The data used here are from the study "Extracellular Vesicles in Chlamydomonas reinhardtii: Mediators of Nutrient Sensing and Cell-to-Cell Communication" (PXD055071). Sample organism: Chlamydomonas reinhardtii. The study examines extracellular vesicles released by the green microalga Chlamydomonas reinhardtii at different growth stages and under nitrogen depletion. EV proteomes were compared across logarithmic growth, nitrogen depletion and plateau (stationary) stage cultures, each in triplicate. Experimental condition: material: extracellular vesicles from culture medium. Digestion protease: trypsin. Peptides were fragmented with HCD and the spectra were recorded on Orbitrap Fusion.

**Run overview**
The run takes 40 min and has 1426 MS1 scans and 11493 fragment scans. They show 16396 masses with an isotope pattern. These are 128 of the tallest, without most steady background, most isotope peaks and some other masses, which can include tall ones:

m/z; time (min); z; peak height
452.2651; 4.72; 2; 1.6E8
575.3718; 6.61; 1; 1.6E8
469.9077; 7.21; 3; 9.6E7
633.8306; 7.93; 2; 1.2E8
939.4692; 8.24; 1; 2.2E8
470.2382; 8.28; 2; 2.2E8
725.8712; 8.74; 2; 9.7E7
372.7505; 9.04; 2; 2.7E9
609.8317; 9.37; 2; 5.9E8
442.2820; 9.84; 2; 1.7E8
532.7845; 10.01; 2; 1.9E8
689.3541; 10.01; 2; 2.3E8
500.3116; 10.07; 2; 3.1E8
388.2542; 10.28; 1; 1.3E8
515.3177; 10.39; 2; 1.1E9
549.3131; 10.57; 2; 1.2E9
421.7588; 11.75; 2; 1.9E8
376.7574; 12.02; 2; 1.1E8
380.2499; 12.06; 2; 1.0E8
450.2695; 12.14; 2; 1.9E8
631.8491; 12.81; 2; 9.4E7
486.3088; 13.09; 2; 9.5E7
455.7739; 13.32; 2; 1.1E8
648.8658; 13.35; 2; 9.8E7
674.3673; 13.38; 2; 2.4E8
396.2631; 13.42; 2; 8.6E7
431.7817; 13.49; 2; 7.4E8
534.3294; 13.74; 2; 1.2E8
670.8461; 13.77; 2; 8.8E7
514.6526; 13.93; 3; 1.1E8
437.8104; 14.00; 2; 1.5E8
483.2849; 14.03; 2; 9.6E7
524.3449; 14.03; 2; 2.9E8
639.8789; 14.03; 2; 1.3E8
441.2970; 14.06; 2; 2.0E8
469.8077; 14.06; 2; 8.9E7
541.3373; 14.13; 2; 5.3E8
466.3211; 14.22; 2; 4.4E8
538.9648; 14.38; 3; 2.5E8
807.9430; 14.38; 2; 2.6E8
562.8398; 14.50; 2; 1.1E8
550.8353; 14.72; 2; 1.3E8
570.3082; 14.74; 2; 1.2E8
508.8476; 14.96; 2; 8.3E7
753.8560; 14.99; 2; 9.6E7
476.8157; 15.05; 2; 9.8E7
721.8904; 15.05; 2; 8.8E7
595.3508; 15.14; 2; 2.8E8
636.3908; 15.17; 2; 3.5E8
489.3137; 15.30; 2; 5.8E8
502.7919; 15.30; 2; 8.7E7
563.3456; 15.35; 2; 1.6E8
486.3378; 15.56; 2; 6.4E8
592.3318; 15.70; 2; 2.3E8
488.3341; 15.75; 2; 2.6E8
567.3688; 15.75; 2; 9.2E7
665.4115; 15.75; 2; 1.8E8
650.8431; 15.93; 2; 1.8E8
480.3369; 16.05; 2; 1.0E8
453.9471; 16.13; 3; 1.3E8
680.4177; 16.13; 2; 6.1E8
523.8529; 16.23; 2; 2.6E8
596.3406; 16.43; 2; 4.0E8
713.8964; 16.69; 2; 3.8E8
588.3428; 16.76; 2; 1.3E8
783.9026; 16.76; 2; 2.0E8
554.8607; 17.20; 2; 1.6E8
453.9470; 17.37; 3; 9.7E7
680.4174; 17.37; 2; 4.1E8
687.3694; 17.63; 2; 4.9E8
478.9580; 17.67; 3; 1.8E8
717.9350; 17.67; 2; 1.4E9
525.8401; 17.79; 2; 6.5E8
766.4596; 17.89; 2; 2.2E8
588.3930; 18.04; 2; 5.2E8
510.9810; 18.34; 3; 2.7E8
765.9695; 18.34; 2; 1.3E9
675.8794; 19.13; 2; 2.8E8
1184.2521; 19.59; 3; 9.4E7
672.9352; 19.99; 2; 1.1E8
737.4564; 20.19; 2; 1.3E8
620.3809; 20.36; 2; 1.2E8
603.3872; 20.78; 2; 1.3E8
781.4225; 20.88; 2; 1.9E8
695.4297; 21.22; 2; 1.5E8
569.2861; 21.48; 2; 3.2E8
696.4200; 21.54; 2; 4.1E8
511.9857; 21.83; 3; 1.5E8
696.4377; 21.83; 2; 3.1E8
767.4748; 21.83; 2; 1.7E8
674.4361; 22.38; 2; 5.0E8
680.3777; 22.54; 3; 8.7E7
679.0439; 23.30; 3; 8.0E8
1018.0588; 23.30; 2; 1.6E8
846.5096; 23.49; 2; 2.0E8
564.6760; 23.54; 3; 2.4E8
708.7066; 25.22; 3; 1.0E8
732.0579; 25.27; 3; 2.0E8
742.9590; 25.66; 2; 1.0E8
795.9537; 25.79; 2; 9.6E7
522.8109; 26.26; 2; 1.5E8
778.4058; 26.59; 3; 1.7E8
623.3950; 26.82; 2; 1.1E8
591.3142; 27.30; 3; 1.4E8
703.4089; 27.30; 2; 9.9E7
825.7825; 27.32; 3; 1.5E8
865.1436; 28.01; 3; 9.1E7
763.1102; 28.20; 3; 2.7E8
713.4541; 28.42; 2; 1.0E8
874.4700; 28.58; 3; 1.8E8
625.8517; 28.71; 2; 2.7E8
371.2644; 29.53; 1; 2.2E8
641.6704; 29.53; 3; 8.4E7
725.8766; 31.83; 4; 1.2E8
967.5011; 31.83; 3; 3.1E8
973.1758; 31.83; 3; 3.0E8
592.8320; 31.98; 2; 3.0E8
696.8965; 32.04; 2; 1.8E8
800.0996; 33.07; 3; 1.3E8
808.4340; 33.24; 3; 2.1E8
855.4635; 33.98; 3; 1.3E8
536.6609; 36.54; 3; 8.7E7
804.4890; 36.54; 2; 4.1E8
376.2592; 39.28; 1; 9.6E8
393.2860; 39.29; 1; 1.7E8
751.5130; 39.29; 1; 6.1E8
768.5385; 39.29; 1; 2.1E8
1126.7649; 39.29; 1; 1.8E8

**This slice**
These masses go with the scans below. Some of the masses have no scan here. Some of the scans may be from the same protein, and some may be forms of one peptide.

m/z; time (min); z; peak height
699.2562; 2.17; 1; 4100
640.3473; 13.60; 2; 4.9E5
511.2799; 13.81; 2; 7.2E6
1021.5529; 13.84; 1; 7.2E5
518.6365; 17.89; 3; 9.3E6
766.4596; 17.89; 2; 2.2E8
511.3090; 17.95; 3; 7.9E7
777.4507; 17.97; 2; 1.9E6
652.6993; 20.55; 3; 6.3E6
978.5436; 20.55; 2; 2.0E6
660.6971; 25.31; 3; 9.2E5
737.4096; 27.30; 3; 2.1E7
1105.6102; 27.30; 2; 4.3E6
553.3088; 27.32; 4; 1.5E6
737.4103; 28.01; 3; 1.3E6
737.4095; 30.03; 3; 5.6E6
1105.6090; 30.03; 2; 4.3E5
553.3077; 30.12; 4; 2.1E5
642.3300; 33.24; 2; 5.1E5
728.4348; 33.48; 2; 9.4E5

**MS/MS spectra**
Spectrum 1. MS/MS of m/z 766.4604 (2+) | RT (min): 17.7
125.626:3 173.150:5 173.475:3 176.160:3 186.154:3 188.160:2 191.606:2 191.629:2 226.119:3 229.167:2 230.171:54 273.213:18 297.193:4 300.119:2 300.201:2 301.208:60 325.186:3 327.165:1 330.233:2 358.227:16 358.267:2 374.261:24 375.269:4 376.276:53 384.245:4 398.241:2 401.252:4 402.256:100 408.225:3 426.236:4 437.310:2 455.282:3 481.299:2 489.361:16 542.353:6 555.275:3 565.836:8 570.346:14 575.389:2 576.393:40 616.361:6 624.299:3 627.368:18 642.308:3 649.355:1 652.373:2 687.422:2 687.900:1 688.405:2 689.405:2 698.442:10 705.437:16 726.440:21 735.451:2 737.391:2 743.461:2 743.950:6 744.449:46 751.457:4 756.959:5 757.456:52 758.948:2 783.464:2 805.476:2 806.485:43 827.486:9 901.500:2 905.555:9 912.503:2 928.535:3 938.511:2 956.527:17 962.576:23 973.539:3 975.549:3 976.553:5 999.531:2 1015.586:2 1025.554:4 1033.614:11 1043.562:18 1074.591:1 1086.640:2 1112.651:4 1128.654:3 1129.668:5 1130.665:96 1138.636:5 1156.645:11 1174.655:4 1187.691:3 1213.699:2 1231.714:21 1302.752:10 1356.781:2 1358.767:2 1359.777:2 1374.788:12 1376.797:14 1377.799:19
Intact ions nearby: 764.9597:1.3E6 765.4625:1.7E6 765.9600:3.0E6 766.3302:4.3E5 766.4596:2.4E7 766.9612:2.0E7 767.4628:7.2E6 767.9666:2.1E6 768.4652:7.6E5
Explained peaks:
m/z 226.119: internal PAG
m/z 230.171: intact tag
m/z 273.213: a1
m/z 301.208: b1
m/z 325.186: internal PAGV
m/z 327.165: internal TPAG
m/z 358.267: y1-H2O
m/z 374.261: a2
m/z 376.276: y1
m/z 384.245: b2-H2O
m/z 402.256: b2
m/z 426.236: internal PAGVT
m/z 481.299: b3-H2O
m/z 489.361: y2
m/z 542.353: a4
m/z 555.275: internal PAGVTE
m/z 565.836: y9++
m/z 570.346: b4
m/z 576.393: y3
m/z 616.361: y10++
m/z 627.368: b5
m/z 687.422: y4-H2O
m/z 688.405: y4-NH3
m/z 698.442: a6
m/z 705.437: y4
m/z 726.440: b6
m/z 757.456: p-H2O++
m/z 806.485: y5
m/z 827.486: b7
m/z 905.555: y6
m/z 928.535: a8
m/z 938.511: b8-H2O
m/z 956.527: b8
m/z 962.576: y7
m/z 1025.554: b9-H2O
m/z 1033.614: y8
m/z 1043.562: b9
m/z 1112.651: y9-H2O
m/z 1128.654: a10
m/z 1130.665: y9
m/z 1138.636: b10-H2O
m/z 1156.645: b10
m/z 1213.699: y10-H2O
m/z 1231.714: y10
Suggested sequence: (+229.16)-ATPAGVTESIK(+229.16)
Certainty: 0.99
Source protein: Tyrosine-protein kinase ephrin type A/B receptor-like domain-containing protein (CHLRE_16g650600v5, A8J9H7)

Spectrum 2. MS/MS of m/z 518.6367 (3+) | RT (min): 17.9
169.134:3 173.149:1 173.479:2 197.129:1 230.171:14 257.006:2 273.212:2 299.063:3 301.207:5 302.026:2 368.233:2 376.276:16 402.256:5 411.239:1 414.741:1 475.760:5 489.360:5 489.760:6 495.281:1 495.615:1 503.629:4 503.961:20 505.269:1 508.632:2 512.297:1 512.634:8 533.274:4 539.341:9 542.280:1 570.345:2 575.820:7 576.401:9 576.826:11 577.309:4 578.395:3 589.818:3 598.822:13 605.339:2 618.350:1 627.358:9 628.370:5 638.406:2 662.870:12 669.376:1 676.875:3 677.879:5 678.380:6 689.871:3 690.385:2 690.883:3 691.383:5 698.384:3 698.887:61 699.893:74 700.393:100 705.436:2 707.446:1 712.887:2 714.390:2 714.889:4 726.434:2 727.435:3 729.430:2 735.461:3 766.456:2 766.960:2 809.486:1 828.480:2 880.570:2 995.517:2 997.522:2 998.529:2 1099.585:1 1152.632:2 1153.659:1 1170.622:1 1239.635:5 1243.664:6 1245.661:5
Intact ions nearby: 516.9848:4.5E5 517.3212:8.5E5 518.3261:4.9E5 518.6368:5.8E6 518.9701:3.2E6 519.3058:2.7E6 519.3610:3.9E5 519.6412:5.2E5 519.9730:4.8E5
Explained peaks:
m/z 230.171: intact tag
m/z 273.212: a1
m/z 301.207: b1
m/z 376.276: y1
m/z 402.256: b2
m/z 489.360: y2
m/z 512.634: p-H2O+++
m/z 570.345: b4
m/z 576.826: y9++
m/z 618.350: y10-H2O++
m/z 726.434: b6
m/z 1152.632: y9
Suggested sequence: (+229.16)-ATPAGVTESIK(+229.16) with a sodium ion in place of a proton (+21.982 Da); the site is not settled
Certainty: 0.40
Source protein: Tyrosine-protein kinase ephrin type A/B receptor-like domain-containing protein (CHLRE_16g650600v5, A8J9H7), if the peptide is right

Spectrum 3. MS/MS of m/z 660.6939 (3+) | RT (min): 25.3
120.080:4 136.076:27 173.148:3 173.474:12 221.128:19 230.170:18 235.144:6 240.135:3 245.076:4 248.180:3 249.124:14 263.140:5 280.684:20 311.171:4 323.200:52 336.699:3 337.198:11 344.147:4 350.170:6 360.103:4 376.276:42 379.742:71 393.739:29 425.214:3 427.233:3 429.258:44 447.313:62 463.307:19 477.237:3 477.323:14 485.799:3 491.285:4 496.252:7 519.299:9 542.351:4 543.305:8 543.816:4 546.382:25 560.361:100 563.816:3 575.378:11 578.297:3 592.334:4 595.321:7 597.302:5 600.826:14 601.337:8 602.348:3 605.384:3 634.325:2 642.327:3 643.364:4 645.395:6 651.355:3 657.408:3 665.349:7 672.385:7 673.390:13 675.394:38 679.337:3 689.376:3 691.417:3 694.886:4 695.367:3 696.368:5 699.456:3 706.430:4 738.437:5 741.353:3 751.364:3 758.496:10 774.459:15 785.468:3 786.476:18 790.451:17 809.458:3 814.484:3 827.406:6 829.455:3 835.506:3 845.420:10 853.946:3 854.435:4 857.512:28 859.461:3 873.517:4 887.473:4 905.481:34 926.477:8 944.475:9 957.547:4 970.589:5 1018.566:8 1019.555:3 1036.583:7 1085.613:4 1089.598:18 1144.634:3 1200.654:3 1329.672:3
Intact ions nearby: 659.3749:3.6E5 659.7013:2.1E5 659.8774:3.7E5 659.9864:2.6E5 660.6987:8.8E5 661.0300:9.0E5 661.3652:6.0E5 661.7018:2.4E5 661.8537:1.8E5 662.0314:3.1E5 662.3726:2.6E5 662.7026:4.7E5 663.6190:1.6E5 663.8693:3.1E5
Explained peaks:
m/z 120.080: F immonium
m/z 136.076: Y immonium
m/z 221.128: a2
m/z 230.170: intact tag
m/z 240.135: internal PAA
m/z 249.124: b2
m/z 280.684: y3++
m/z 311.171: internal PAAA
m/z 350.170: b3
m/z 376.276: y1
m/z 425.214: internal PAAAN
m/z 463.307: y2
m/z 477.237: internal YVVD
m/z 496.252: internal PAAANA
m/z 542.351: y3-H2O
m/z 560.361: y3
m/z 642.327: b7-H2O
m/z 675.394: y4
m/z 774.459: y5
m/z 827.406: b9-H2O
m/z 845.420: b9
m/z 873.517: y6
m/z 926.477: b10-H2O
m/z 944.475: b10
m/z 1018.566: y7-H2O
m/z 1019.555: y7-NH3
m/z 1036.583: y7
Suggested sequence: TFTPAAANAVYVVDPSK(+229.16)
Certainty: 0.99
Source protein: Tyrosine-protein kinase ephrin type A/B receptor-like domain-containing protein (CHLRE_16g650600v5, A8J9H7)

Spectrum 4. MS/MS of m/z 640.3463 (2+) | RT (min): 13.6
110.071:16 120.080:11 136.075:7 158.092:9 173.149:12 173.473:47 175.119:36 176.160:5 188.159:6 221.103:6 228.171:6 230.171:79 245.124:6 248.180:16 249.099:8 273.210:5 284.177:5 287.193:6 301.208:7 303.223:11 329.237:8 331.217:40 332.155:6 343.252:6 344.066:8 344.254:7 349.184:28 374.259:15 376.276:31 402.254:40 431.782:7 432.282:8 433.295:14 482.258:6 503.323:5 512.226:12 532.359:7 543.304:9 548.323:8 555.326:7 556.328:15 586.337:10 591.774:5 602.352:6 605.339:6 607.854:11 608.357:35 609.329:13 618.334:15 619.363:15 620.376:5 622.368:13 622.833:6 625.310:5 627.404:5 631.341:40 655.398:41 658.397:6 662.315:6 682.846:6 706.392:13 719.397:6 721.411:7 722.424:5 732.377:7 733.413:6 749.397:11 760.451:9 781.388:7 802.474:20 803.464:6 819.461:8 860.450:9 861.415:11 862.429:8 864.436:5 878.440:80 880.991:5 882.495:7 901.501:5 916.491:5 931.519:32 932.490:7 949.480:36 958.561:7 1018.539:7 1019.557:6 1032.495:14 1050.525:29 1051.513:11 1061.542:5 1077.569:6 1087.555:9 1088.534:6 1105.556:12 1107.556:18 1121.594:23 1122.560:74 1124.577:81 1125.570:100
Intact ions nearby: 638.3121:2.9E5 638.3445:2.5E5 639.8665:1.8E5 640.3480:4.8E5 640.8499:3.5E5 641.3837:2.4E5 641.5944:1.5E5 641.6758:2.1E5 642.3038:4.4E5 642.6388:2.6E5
Explained peaks:
m/z 120.080: F immonium
m/z 158.092: y1-NH3
m/z 175.119: y1
m/z 230.171: intact tag
m/z 245.124: y2-NH3
m/z 303.223: a1
m/z 331.217: b1
m/z 332.155: y3-NH3
m/z 349.184: y3
m/z 374.259: a2
m/z 402.254: b2
m/z 556.328: b4
m/z 627.404: a5
m/z 631.341: p-H2O++
m/z 655.398: b5
m/z 781.388: y7
m/z 802.474: b6
m/z 861.415: y8-NH3
m/z 878.440: y8
m/z 931.519: b7
m/z 949.480: y9
m/z 1018.539: b8
m/z 1087.555: b9-H2O
m/z 1105.556: b9
Suggested sequence: (+229.16)-TAPGVFESSR
Certainty: 0.99
Source protein: Tyrosine-protein kinase ephrin type A/B receptor-like domain-containing protein (CHLRE_16g650600v5, A8J9H7)

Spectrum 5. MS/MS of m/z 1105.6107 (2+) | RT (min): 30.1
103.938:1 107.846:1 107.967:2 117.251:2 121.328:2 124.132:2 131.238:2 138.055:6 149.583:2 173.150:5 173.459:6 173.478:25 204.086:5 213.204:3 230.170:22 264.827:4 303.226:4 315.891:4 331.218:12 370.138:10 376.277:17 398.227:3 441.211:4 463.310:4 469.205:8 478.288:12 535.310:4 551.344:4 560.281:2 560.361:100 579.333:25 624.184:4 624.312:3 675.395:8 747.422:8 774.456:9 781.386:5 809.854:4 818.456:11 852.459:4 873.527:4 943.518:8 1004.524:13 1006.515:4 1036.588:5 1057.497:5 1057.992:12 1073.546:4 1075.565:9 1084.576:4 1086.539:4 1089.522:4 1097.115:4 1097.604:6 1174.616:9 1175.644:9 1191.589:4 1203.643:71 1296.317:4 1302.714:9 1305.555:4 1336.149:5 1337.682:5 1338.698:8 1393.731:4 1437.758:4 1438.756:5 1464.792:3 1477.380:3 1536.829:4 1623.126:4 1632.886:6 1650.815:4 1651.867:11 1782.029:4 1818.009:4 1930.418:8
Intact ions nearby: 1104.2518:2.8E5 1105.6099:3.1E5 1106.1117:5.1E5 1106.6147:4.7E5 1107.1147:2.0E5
Compared with scan 3, the neutral mass is about 230.15 Da heavier. Recurring here: scan 3's y1, y2, y3, y4, y5, y6 and y7. Moved by the same mass: that scan's b9 to 1075.565, b10 to 1174.616.
Explained peaks:
m/z 230.170: intact tag
m/z 303.226: a1
m/z 331.218: b1
m/z 376.277: y1
m/z 463.310: y2
m/z 478.288: b2
m/z 551.344: a3
m/z 560.361: y3
m/z 579.333: b3
m/z 675.395: y4
m/z 747.422: b5
m/z 774.456: y5
m/z 818.456: b6
m/z 873.527: y6
m/z 1004.524: b8
m/z 1036.588: y7
m/z 1075.565: b9
m/z 1097.115: p-NH3++
m/z 1174.616: b10
m/z 1337.682: b11
Suggested sequence: (+229.16)-TFTPAAAN(+0.98)AVYVVDPSK(+229.16)
Certainty: 0.98
Source protein: Tyrosine-protein kinase ephrin type A/B receptor-like domain-containing protein (CHLRE_16g650600v5, A8J9H7)

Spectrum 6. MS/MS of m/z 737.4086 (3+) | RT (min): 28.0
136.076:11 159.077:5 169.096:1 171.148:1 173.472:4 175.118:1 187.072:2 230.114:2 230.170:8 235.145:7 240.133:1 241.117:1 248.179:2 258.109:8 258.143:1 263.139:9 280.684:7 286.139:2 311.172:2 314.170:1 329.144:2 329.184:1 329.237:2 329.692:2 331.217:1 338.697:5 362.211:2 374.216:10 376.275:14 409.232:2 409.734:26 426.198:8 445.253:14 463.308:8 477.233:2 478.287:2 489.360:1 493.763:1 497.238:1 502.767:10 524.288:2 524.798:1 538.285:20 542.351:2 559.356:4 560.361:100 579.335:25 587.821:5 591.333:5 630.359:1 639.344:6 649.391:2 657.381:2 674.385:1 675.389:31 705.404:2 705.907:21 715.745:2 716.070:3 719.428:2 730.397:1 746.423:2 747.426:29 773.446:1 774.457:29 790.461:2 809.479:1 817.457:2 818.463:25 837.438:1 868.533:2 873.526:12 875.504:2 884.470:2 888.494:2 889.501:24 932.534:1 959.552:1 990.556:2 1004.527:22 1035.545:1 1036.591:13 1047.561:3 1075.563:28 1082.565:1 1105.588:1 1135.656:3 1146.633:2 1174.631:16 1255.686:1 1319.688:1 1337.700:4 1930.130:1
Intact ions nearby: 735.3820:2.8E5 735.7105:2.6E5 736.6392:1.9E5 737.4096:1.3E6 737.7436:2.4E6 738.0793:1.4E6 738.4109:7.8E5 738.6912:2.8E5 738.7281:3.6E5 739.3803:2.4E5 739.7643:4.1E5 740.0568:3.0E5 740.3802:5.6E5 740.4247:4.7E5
Same neutral mass as scan 5, in a different charge state, but 2 min earlier. The peaks in common include scan 5's b11, y1, y2, y3, y4, y5, y6 and y7.
Explained peaks:
m/z 136.076: Y immonium
m/z 159.077: internal AN(+0.98)-CO
m/z 169.096: internal PA
m/z 187.072: internal AN(+0.98)
m/z 230.170: intact tag
m/z 235.145: internal VY-CO
m/z 240.133: internal PAA
m/z 258.109: internal AAN(+0.98)
m/z 263.139: internal VY
m/z 280.684: y3++
m/z 286.139: internal N(+0.98)AV
m/z 311.172: internal PAAA
m/z 314.170: internal VVD
m/z 329.144: internal AAAN(+0.98)
m/z 331.217: b1
m/z 376.275: y1
m/z 426.198: internal PAAAN(+0.98)
m/z 463.308: y2
m/z 477.233: internal YVVD
m/z 478.287: b2
m/z 497.238: internal PAAAN(+0.98)A
m/z 542.351: y3-H2O
m/z 560.361: y3
m/z 579.335: b3
m/z 657.381: y4-H2O
m/z 675.389: y4
m/z 719.428: a5
m/z 747.426: b5
m/z 774.457: y5
m/z 818.463: b6
m/z 873.526: y6
m/z 889.501: b7
m/z 1004.527: b8
m/z 1036.591: y7
m/z 1075.563: b9
m/z 1135.656: y8
m/z 1146.633: a10
m/z 1174.631: b10
m/z 1319.688: b11-H2O
m/z 1337.700: b11
Suggested sequence: (+229.16)-TFTPAAAN(+0.98)AVYVVDPSK(+229.16)
Certainty: 0.99
Source protein: Tyrosine-protein kinase ephrin type A/B receptor-like domain-containing protein (CHLRE_16g650600v5, A8J9H7)

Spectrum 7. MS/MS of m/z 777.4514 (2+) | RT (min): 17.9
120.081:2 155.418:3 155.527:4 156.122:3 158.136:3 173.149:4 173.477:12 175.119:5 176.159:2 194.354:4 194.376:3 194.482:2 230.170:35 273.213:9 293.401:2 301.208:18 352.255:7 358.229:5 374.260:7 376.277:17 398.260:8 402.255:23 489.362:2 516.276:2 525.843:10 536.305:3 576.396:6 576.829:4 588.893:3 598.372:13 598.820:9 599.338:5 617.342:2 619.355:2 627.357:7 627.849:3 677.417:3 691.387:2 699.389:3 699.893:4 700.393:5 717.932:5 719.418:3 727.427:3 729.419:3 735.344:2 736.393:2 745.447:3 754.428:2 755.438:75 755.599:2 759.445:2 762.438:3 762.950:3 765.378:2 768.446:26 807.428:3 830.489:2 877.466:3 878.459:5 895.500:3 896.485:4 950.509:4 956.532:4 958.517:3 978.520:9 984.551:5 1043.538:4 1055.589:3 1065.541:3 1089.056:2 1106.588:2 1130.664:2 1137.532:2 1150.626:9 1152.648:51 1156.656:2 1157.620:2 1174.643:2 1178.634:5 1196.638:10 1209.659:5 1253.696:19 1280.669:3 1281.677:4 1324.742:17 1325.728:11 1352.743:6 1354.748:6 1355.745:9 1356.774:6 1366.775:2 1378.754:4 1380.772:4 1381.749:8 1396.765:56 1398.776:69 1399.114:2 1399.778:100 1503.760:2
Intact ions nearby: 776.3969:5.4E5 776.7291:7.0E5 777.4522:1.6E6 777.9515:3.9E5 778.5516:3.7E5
Compared with scan 1, this peptide measures about 21.98 Da heavier. Recurring here: scan 1's b1, b2, b5, y1, y2 and y3. Moved by the same mass: scan 1's b8 to 978.520, b9 to 1065.541, b10 to 1178.634, y4 to 727.427, y7 to 984.551.
Explained peaks:
m/z 230.170: intact tag
m/z 273.213: a1
m/z 301.208: b1
m/z 374.260: a2
m/z 376.277: y1
m/z 402.255: b2
m/z 489.362: y2
m/z 576.396: y3
m/z 576.829: y9++
m/z 627.357: b5
m/z 727.427: y4
m/z 768.446: p-H2O++
m/z 950.509: a8
m/z 978.520: b8
m/z 984.551: y7
m/z 1055.589: y8
m/z 1065.541: b9
m/z 1150.626: a10
m/z 1152.648: y9
m/z 1178.634: b10
m/z 1253.696: y10
Suggested sequence: (+229.16)-ATPAGVTESIK(+229.16) + a sodium ion in place of a proton (+21.982 Da) (site open)
Certainty: 0.90
Source protein: Tyrosine-protein kinase ephrin type A/B receptor-like domain-containing protein (CHLRE_16g650600v5, A8J9H7)

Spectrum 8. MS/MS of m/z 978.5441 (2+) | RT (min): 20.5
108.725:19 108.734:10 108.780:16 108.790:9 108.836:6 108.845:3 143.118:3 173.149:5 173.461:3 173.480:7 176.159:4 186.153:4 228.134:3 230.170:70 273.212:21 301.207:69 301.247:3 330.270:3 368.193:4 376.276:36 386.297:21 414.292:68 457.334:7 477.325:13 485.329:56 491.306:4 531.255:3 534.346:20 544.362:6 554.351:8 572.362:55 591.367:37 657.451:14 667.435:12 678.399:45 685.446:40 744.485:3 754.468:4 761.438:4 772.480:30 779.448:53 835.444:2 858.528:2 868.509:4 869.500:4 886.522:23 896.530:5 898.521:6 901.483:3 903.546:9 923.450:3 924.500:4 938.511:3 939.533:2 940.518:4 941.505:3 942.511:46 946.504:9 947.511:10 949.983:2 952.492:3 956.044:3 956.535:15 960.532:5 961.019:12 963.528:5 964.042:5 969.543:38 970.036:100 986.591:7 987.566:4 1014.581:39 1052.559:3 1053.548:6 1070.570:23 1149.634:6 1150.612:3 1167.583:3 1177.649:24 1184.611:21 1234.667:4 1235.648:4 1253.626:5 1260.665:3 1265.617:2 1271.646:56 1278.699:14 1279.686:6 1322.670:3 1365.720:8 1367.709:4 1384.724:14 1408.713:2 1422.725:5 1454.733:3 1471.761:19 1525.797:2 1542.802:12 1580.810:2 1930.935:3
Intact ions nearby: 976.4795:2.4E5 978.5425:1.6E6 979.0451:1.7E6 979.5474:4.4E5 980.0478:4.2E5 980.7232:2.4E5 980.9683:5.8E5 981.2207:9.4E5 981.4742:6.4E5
Explained peaks:
m/z 230.170: intact tag
m/z 273.212: a1
m/z 301.207: b1
m/z 376.276: y1
m/z 386.297: a2
m/z 414.292: b2
m/z 457.334: a3
m/z 477.325: y2
m/z 485.329: b3
m/z 534.346: y3
m/z 544.362: a4
m/z 554.351: b4-H2O
m/z 572.362: b4
m/z 591.367: y4
m/z 657.451: a5
m/z 667.435: b5-H2O
m/z 678.399: y5
m/z 685.446: b5
m/z 744.485: a6
m/z 754.468: b6-H2O
m/z 761.438: y6-H2O
m/z 772.480: b6
m/z 779.448: y6
m/z 858.528: a7
m/z 868.509: b7-H2O
m/z 869.500: b7-NH3
m/z 886.522: b7
m/z 924.500: y7-H2O
m/z 942.511: y7
m/z 969.543: p-H2O++
m/z 970.036: p-NH3++
m/z 986.591: a8
m/z 1014.581: b8
m/z 1052.559: y8-H2O
m/z 1053.548: y8-NH3
m/z 1070.570: y8
m/z 1167.583: y9-NH3
m/z 1177.649: b9
m/z 1184.611: y9
m/z 1253.626: y10-H2O
m/z 1271.646: y10
m/z 1278.699: b10
m/z 1365.720: b11
m/z 1367.709: y11-NH3
m/z 1384.724: y11
m/z 1454.733: y12-NH3
m/z 1471.761: y12
m/z 1542.802: y13
m/z 1580.810: b14
Suggested sequence: (+229.16)-AIASLSNQYTSGGTK(+229.16)
Certainty: 0.99
Source protein: Tyrosine-protein kinase ephrin type A/B receptor-like domain-containing protein (CHLRE_16g650600v5, A8J9H7)

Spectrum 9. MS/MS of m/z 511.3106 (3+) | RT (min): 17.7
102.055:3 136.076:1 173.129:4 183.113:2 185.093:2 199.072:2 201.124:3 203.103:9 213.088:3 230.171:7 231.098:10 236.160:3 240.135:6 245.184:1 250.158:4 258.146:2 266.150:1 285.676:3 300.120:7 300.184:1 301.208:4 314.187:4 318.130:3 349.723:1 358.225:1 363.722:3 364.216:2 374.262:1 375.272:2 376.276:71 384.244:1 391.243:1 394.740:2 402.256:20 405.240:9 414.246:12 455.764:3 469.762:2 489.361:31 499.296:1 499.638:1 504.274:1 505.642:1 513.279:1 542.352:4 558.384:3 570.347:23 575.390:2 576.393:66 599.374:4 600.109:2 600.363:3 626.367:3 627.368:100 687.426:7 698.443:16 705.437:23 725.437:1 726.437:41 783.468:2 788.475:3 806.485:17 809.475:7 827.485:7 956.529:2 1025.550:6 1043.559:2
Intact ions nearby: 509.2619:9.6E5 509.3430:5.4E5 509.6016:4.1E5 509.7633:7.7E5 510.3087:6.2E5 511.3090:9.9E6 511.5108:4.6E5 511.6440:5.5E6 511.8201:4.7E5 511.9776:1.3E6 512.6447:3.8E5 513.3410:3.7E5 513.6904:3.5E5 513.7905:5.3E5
Same neutral mass as scan 1, at another charge and at about the same time. The peaks in common include that scan's b7, b8, b9, y1, y2, y3, y4 and y5.
Explained peaks:
m/z 102.055: E immonium
m/z 173.129: internal VT-CO
m/z 183.113: internal VT-H2O
m/z 201.124: internal VT
m/z 203.103: internal TE-CO
m/z 213.088: internal TE-H2O
m/z 230.171: intact tag
m/z 231.098: internal TE
m/z 240.135: internal GVT-H2O
m/z 245.184: y2++
m/z 258.146: internal GVT
m/z 300.120: internal TES-H2O
m/z 301.208: b1
m/z 318.130: internal TES
m/z 374.262: a2
m/z 376.276: y1
m/z 384.244: b2-H2O
m/z 394.740: y5-H2O++
m/z 402.256: b2
m/z 489.361: y2
m/z 542.352: a4
m/z 558.384: y3-H2O
m/z 570.347: b4
m/z 576.393: y3
m/z 599.374: a5
m/z 627.368: b5
m/z 687.426: y4-H2O
m/z 698.443: a6
m/z 705.437: y4
m/z 726.437: b6
m/z 788.475: y5-H2O
m/z 806.485: y5
m/z 809.475: b7-H2O
m/z 827.485: b7
m/z 956.529: b8
m/z 1025.550: b9-H2O
m/z 1043.559: b9
Suggested sequence: (+229.16)-ATPAGVTESIK(+229.16)
Certainty: 0.99
Source protein: Tyrosine-protein kinase ephrin type A/B receptor-like domain-containing protein (CHLRE_16g650600v5, A8J9H7)

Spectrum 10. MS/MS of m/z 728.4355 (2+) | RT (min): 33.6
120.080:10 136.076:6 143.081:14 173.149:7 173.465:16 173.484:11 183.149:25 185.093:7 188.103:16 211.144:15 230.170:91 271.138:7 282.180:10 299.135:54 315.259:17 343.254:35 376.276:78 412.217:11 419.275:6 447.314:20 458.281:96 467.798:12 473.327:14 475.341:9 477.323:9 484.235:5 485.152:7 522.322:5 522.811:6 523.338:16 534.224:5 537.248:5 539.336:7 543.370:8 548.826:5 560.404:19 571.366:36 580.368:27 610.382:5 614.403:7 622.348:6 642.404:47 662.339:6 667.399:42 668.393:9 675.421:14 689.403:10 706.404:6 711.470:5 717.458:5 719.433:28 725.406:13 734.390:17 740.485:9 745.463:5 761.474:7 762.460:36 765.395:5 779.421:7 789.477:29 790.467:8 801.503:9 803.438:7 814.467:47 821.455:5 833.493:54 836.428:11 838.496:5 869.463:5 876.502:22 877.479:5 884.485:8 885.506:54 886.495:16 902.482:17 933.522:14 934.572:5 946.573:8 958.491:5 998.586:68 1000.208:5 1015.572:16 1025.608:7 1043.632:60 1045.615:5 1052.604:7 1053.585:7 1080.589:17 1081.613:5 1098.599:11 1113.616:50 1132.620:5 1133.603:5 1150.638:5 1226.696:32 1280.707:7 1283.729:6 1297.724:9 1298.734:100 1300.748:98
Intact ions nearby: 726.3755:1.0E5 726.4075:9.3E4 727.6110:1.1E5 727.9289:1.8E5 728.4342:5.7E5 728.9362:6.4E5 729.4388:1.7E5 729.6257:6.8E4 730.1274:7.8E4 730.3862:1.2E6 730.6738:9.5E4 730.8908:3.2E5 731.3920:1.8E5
Explained peaks:
m/z 120.080: F immonium
m/z 230.170: intact tag
m/z 315.259: a1
m/z 343.254: b1
m/z 376.276: y1
m/z 458.281: b2
m/z 543.370: a3
m/z 571.366: b3
m/z 580.368: y3
m/z 614.403: a4
m/z 642.404: b4
m/z 667.399: y4
m/z 719.433: p-H2O++
m/z 761.474: a5
m/z 789.477: b5
m/z 814.467: y5
m/z 876.502: b6
m/z 885.506: y6
m/z 933.522: b7
m/z 998.586: y7
m/z 1052.604: a8
m/z 1080.589: b8
m/z 1113.616: y8
Suggested sequence: (+229.16)-LN(+0.98)LAFSGFK(+229.16)
Certainty: 0.99
Source protein: Tyrosine-protein kinase ephrin type A/B receptor-like domain-containing protein (CHLRE_16g650600v5, A8J9H7)

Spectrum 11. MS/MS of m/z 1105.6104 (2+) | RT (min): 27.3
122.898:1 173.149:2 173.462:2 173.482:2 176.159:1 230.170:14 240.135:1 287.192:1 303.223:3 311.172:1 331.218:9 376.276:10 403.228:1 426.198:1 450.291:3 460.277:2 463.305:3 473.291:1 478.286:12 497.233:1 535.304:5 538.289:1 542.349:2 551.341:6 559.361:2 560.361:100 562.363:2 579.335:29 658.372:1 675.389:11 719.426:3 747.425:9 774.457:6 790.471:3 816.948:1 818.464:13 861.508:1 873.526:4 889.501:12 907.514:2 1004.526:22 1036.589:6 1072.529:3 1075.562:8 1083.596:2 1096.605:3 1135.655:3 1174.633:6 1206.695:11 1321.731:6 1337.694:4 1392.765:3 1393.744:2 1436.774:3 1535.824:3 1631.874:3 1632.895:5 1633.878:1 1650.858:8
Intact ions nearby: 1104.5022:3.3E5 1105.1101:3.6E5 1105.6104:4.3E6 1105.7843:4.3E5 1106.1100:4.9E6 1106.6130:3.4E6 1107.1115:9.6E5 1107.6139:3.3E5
The same precursor as scan 5, but 3 min earlier. Recurring here: scan 5's b11, y1, y2, y3, y4, y5, y6 and y7.
Explained peaks:
m/z 230.170: intact tag
m/z 240.135: internal PAA
m/z 303.223: a1
m/z 311.172: internal PAAA
m/z 331.218: b1
m/z 376.276: y1
m/z 426.198: internal PAAAN(+0.98)
m/z 450.291: a2
m/z 460.277: b2-H2O
m/z 463.305: y2
m/z 478.286: b2
m/z 497.233: internal PAAAN(+0.98)A
m/z 542.349: y3-H2O
m/z 551.341: a3
m/z 560.361: y3
m/z 579.335: b3
m/z 658.372: b4-H2O
m/z 675.389: y4
m/z 719.426: a5
m/z 747.425: b5
m/z 774.457: y5
m/z 790.471: a6
m/z 818.464: b6
m/z 861.508: a7
m/z 873.526: y6
m/z 889.501: b7
m/z 1004.526: b8
m/z 1036.589: y7
m/z 1075.562: b9
m/z 1096.605: p-H2O++
m/z 1135.655: y8
m/z 1174.633: b10
m/z 1206.695: y9
m/z 1321.731: y10
m/z 1337.694: b11
m/z 1392.765: y11
m/z 1436.774: b12
m/z 1535.824: b13
m/z 1631.874: y14
m/z 1650.858: b14
Suggested sequence: (+229.16)-TFTPAAAN(+0.98)AVYVVDPSK(+229.16)
Certainty: 0.99
Source protein: Tyrosine-protein kinase ephrin type A/B receptor-like domain-containing protein (CHLRE_16g650600v5, A8J9H7)

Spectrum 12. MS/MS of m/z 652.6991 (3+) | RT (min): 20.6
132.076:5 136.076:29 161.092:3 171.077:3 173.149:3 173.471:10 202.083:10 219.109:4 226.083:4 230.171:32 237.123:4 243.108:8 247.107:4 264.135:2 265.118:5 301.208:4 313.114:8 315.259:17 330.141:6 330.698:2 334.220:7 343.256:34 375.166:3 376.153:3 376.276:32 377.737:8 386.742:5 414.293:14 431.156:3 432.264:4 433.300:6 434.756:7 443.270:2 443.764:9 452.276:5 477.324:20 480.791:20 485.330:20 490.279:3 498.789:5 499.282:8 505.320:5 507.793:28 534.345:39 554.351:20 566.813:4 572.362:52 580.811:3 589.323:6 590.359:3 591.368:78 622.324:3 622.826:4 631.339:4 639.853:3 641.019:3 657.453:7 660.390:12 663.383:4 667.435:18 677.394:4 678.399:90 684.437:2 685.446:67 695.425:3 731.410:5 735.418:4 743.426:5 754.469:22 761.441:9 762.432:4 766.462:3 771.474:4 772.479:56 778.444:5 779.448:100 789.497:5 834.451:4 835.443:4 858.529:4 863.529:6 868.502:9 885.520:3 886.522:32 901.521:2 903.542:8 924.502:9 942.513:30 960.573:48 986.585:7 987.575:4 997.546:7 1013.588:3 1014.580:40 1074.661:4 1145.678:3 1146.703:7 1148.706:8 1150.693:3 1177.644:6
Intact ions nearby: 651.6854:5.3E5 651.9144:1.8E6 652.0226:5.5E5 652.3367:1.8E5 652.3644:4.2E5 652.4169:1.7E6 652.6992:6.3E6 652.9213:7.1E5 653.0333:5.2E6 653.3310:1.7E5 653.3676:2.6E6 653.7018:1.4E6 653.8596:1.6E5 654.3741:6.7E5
Same neutral mass as scan 8, in a different charge state and at about the same time. The peaks in common include that scan's b9, y1, y2, y3, y4, y5, y6 and y7.
Explained peaks:
m/z 136.076: Y immonium
m/z 202.083: internal SN
m/z 230.171: intact tag
m/z 237.123: internal YT-CO
m/z 243.108: internal NQ
m/z 247.107: internal YT-H2O
m/z 265.118: internal YT
m/z 301.208: b1
m/z 330.141: internal SNQ
m/z 330.698: y5-H2O++
m/z 376.276: y1
m/z 414.293: b2
m/z 477.324: y2
m/z 485.330: b3
m/z 534.345: y3
m/z 554.351: b4-H2O
m/z 572.362: b4
m/z 591.368: y4
m/z 657.453: a5
m/z 660.390: y5-H2O
m/z 667.435: b5-H2O
m/z 678.399: y5
m/z 685.446: b5
m/z 754.469: b6-H2O
m/z 761.441: y6-H2O
m/z 772.479: b6
m/z 779.448: y6
m/z 858.529: a7
m/z 886.522: b7
m/z 924.502: y7-H2O
m/z 942.513: y7
m/z 986.585: a8
m/z 997.546: b8-NH3
m/z 1014.580: b8
m/z 1177.644: b9
Suggested sequence: (+229.16)-AIASLSNQYTSGGTK(+229.16)
Certainty: 0.99
Source protein: Tyrosine-protein kinase ephrin type A/B receptor-like domain-containing protein (CHLRE_16g650600v5, A8J9H7)

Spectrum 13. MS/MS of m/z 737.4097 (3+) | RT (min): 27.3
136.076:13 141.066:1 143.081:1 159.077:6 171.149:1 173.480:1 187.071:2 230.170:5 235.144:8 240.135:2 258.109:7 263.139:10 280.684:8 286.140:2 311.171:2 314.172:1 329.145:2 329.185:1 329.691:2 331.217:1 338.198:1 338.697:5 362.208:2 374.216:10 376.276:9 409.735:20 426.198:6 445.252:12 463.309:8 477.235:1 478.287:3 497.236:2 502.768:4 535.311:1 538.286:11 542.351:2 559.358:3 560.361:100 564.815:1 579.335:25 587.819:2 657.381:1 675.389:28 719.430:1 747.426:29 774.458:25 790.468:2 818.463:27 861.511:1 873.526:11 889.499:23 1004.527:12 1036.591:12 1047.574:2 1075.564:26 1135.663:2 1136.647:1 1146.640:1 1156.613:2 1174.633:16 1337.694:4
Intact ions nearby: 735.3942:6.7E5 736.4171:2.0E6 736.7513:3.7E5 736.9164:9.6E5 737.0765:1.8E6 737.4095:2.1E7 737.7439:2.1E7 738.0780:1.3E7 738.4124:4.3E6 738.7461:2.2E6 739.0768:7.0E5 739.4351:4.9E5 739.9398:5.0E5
Same neutral mass as scan 5, in a different charge state, but 3 min earlier. Recurring here: that scan's b11, y1, y2, y3, y4, y5, y6 and y7.
Explained peaks:
m/z 136.076: Y immonium
m/z 143.081: internal AA
m/z 159.077: internal AN(+0.98)-CO
m/z 187.071: internal AN(+0.98)
m/z 230.170: intact tag
m/z 235.144: internal VY-CO
m/z 240.135: internal PAA
m/z 258.109: internal AAN(+0.98)
m/z 263.139: internal VY
m/z 280.684: y3++
m/z 286.140: internal N(+0.98)AV
m/z 311.171: internal PAAA
m/z 314.172: internal VVD
m/z 329.145: internal AAAN(+0.98)
m/z 331.217: b1
m/z 338.198: y4++
m/z 362.208: internal VYV
m/z 376.276: y1
m/z 426.198: internal PAAAN(+0.98)
m/z 463.309: y2
m/z 477.235: internal YVVD
m/z 478.287: b2
m/z 497.236: internal PAAAN(+0.98)A
m/z 542.351: y3-H2O
m/z 560.361: y3
m/z 579.335: b3
m/z 657.381: y4-H2O
m/z 675.389: y4
m/z 719.430: a5
m/z 747.426: b5
m/z 774.458: y5
m/z 790.468: a6
m/z 818.463: b6
m/z 873.526: y6
m/z 889.499: b7
m/z 1004.527: b8
m/z 1036.591: y7
m/z 1047.574: a9
m/z 1075.564: b9
m/z 1135.663: y8
m/z 1146.640: a10
m/z 1156.613: b10-H2O
m/z 1174.633: b10
m/z 1337.694: b11
Suggested sequence: (+229.16)-TFTPAAAN(+0.98)AVYVVDPSK(+229.16)
Certainty: 0.99
Source protein: Tyrosine-protein kinase ephrin type A/B receptor-like domain-containing protein (CHLRE_16g650600v5, A8J9H7)

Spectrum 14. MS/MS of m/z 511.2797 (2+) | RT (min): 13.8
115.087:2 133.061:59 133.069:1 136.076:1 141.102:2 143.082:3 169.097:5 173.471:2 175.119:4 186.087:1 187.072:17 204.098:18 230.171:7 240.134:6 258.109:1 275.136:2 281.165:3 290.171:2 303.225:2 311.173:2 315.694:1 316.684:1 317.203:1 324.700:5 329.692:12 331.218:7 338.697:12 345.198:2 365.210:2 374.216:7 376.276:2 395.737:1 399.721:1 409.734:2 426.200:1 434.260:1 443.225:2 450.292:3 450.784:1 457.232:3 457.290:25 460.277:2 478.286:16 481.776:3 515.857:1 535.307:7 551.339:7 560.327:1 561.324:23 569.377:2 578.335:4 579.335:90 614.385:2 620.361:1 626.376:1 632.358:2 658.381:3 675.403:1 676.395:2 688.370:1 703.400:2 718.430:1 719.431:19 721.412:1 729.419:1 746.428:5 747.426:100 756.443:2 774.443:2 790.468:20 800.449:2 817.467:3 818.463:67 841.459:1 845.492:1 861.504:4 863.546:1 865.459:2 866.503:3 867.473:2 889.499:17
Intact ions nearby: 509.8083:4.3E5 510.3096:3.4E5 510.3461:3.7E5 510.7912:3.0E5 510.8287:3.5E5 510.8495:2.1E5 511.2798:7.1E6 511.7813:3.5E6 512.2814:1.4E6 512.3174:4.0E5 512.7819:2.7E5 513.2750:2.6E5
Relative to scan 6, this peptide measures about 1188.66 Da lighter. Shared peaks include scan 6's b1, b2, b3, b5, b6 and b7.
Explained peaks:
m/z 115.087: internal AA-CO
m/z 133.061: y1
m/z 141.102: internal PA-CO
m/z 143.082: internal AA
m/z 169.097: internal PA
m/z 186.087: y2-H2O
m/z 187.072: y2-NH3
m/z 204.098: y2
m/z 230.171: intact tag
m/z 240.134: internal PAA
m/z 258.109: y3-NH3
m/z 275.136: y3
m/z 303.225: a1
m/z 311.173: internal PAAA
m/z 331.218: b1
m/z 426.200: y5-NH3
m/z 443.225: y5
m/z 450.292: a2
m/z 460.277: b2-H2O
m/z 478.286: b2
m/z 551.339: a3
m/z 561.324: b3-H2O
m/z 579.335: b3
m/z 658.381: b4-H2O
m/z 719.431: a5
m/z 729.419: b5-H2O
m/z 747.426: b5
m/z 790.468: a6
m/z 800.449: b6-H2O
m/z 818.463: b6
m/z 861.504: a7
m/z 889.499: b7
Suggested sequence: (+229.16)-TFTPAAAN
Certainty: 0.99
Source protein: Tyrosine-protein kinase ephrin type A/B receptor-like domain-containing protein (CHLRE_16g650600v5, A8J9H7)

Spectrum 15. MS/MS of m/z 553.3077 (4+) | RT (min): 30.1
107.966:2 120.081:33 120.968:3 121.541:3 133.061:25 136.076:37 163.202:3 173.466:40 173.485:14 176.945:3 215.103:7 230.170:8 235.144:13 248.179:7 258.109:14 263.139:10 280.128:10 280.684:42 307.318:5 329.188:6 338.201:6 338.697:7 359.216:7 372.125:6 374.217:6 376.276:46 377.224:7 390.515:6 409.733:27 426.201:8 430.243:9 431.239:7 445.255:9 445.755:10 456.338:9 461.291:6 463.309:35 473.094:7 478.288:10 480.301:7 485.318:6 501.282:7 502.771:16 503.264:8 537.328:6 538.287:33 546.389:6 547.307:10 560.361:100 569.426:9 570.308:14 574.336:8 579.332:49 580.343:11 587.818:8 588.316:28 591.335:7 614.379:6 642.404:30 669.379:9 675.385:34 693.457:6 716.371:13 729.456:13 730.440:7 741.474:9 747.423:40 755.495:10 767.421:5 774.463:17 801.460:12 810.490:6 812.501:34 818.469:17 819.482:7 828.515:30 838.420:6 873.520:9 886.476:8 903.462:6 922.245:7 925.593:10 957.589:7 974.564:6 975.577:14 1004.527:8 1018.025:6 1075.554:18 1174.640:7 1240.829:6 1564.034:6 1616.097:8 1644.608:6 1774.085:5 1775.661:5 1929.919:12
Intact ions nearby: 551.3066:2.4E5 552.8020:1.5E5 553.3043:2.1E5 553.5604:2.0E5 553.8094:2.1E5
Same neutral mass as scan 6, in a different charge state, but 2 min later. The peaks in common include that scan's b10, y1, y2, y3, y3++, y4, y5 and y6.
Explained peaks:
m/z 120.081: F immonium
m/z 136.076: Y immonium
m/z 230.170: intact tag
m/z 258.109: internal AAN(+0.98)
m/z 280.684: y3++
m/z 329.188: y4-H2O++
m/z 338.201: y4++
m/z 376.276: y1
m/z 426.201: internal PAAAN(+0.98)
m/z 463.309: y2
m/z 478.288: b2
m/z 560.361: y3
m/z 579.332: b3
m/z 675.385: y4
m/z 747.423: b5
m/z 774.463: y5
m/z 818.469: b6
m/z 873.520: y6
m/z 1004.527: b8
m/z 1075.554: b9
m/z 1174.640: b10
Suggested sequence: (+229.16)-TFTPAAAN(+0.98)AVYVVDPSK(+229.16)
Certainty: 0.99
Source protein: Tyrosine-protein kinase ephrin type A/B receptor-like domain-containing protein (CHLRE_16g650600v5, A8J9H7)

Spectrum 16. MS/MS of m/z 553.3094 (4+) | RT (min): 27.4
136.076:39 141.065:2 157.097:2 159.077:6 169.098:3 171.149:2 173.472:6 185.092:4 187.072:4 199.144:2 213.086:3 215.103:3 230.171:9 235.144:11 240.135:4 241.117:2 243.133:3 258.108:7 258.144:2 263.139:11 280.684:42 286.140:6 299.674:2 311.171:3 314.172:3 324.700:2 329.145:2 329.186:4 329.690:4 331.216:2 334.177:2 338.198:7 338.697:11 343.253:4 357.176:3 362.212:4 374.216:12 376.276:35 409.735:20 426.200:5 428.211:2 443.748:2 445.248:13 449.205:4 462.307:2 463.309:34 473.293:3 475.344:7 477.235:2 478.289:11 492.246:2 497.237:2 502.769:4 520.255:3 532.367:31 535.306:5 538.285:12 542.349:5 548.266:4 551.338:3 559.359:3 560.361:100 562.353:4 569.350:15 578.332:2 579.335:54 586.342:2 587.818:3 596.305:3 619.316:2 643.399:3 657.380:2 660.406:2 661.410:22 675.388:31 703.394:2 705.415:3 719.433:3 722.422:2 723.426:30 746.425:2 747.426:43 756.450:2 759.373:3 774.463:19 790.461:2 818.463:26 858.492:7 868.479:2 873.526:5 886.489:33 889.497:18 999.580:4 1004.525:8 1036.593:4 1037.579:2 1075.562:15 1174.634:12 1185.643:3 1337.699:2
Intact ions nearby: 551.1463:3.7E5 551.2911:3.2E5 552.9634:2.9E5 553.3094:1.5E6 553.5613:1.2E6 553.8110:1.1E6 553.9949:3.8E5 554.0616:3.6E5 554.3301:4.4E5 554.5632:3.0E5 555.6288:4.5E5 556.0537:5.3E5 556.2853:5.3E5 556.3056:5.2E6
Same neutral mass as scan 13, at another charge and at about the same time. Recurring here: scan 13's y2, y3, y3++, y4, y4++, y5, y6 and y7.
Explained peaks:
m/z 136.076: Y immonium
m/z 157.097: internal PS-CO
m/z 159.077: internal AN(+0.98)-CO
m/z 169.098: internal PA
m/z 171.149: internal VV-CO
m/z 185.092: internal PS
m/z 187.072: internal AN(+0.98)
m/z 199.144: internal VV
m/z 213.086: internal DP
m/z 215.103: internal VD
m/z 230.171: intact tag
m/z 235.144: internal VY-CO
m/z 240.135: internal PAA
m/z 258.108: internal AAN(+0.98)
m/z 263.139: internal VY
m/z 280.684: y3++
m/z 286.140: internal N(+0.98)AV
m/z 311.171: internal PAAA
m/z 314.172: internal VVD
m/z 329.145: internal AAAN(+0.98)
m/z 331.216: b1
m/z 334.177: internal AVY
m/z 338.198: y4++
m/z 357.176: internal AN(+0.98)AV
m/z 376.276: y1
m/z 426.200: internal PAAAN(+0.98)
m/z 449.205: internal N(+0.98)AVY
m/z 463.309: y2
m/z 477.235: internal YVVD
m/z 478.289: b2
m/z 497.237: internal PAAAN(+0.98)A
m/z 542.349: y3-H2O
m/z 551.338: a3
m/z 560.361: y3
m/z 579.335: b3
m/z 657.380: y4-H2O
m/z 675.388: y4
m/z 719.433: a5
m/z 747.426: b5
m/z 756.450: y5-H2O
m/z 774.463: y5
m/z 818.463: b6
m/z 873.526: y6
m/z 889.497: b7
m/z 1004.525: b8
m/z 1036.593: y7
m/z 1075.562: b9
m/z 1174.634: b10
m/z 1337.699: b11
Suggested sequence: (+229.16)-TFTPAAAN(+0.98)AVYVVDPSK(+229.16)
Certainty: 0.99
Source protein: Tyrosine-protein kinase ephrin type A/B receptor-like domain-containing protein (CHLRE_16g650600v5, A8J9H7)

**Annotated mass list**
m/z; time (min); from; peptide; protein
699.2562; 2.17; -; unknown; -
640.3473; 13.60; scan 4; (+229.16)-TAPGVFESSR; Tyrosine-protein kinase ephrin type A/B receptor-like domain-containing protein (A8J9H7)
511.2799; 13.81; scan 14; (+229.16)-TFTPAAAN; Tyrosine-protein kinase ephrin type A/B receptor-like domain-containing protein (A8J9H7)
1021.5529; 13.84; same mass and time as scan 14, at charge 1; (+229.16)-TFTPAAAN; Tyrosine-protein kinase ephrin type A/B receptor-like domain-containing protein (A8J9H7)
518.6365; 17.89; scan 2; (+229.16)-ATPAGVTESIK(+229.16) + a sodium ion in place of a proton (+21.982 Da) (site open) (only a guess); Tyrosine-protein kinase ephrin type A/B receptor-like domain-containing protein (A8J9H7), if the peptide is right
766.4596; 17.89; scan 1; (+229.16)-ATPAGVTESIK(+229.16); Tyrosine-protein kinase ephrin type A/B receptor-like domain-containing protein (A8J9H7)
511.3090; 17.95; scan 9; (+229.16)-ATPAGVTESIK(+229.16); Tyrosine-protein kinase ephrin type A/B receptor-like domain-containing protein (A8J9H7)
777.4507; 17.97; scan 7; (+229.16)-ATPAGVTESIK(+229.16), carrying a sodium ion in place of a proton (+21.982 Da) at an undetermined site; Tyrosine-protein kinase ephrin type A/B receptor-like domain-containing protein (A8J9H7)
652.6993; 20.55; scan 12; (+229.16)-AIASLSNQYTSGGTK(+229.16); Tyrosine-protein kinase ephrin type A/B receptor-like domain-containing protein (A8J9H7)
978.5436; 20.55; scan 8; (+229.16)-AIASLSNQYTSGGTK(+229.16); Tyrosine-protein kinase ephrin type A/B receptor-like domain-containing protein (A8J9H7)
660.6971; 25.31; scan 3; TFTPAAANAVYVVDPSK(+229.16); Tyrosine-protein kinase ephrin type A/B receptor-like domain-containing protein (A8J9H7)
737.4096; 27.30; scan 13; (+229.16)-TFTPAAAN(+0.98)AVYVVDPSK(+229.16); Tyrosine-protein kinase ephrin type A/B receptor-like domain-containing protein (A8J9H7)
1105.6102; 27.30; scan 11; (+229.16)-TFTPAAAN(+0.98)AVYVVDPSK(+229.16); Tyrosine-protein kinase ephrin type A/B receptor-like domain-containing protein (A8J9H7)
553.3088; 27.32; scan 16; (+229.16)-TFTPAAAN(+0.98)AVYVVDPSK(+229.16); Tyrosine-protein kinase ephrin type A/B receptor-like domain-containing protein (A8J9H7)
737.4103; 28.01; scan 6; (+229.16)-TFTPAAAN(+0.98)AVYVVDPSK(+229.16); Tyrosine-protein kinase ephrin type A/B receptor-like domain-containing protein (A8J9H7)
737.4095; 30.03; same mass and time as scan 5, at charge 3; (+229.16)-TFTPAAAN(+0.98)AVYVVDPSK(+229.16); Tyrosine-protein kinase ephrin type A/B receptor-like domain-containing protein (A8J9H7)
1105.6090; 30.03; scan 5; (+229.16)-TFTPAAAN(+0.98)AVYVVDPSK(+229.16); Tyrosine-protein kinase ephrin type A/B receptor-like domain-containing protein (A8J9H7)
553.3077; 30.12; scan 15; (+229.16)-TFTPAAAN(+0.98)AVYVVDPSK(+229.16); Tyrosine-protein kinase ephrin type A/B receptor-like domain-containing protein (A8J9H7)
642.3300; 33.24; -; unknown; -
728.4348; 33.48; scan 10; (+229.16)-LN(+0.98)LAFSGFK(+229.16); Tyrosine-protein kinase ephrin type A/B receptor-like domain-containing protein (A8J9H7)

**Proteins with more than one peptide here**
- Scans 1, 3, 4, 5, 6, 7, 8, 9, 10, 11, 12, 13, 14, 15 and 16: 6 peptides of Tyrosine-protein kinase ephrin type A/B receptor-like domain-containing protein (CHLRE_16g650600v5, A8J9H7). These scans cover residues 168-176, 197-206, 252-268, 447-461 and 523-533 of its 1987 residues. Scan 2 may belong here too.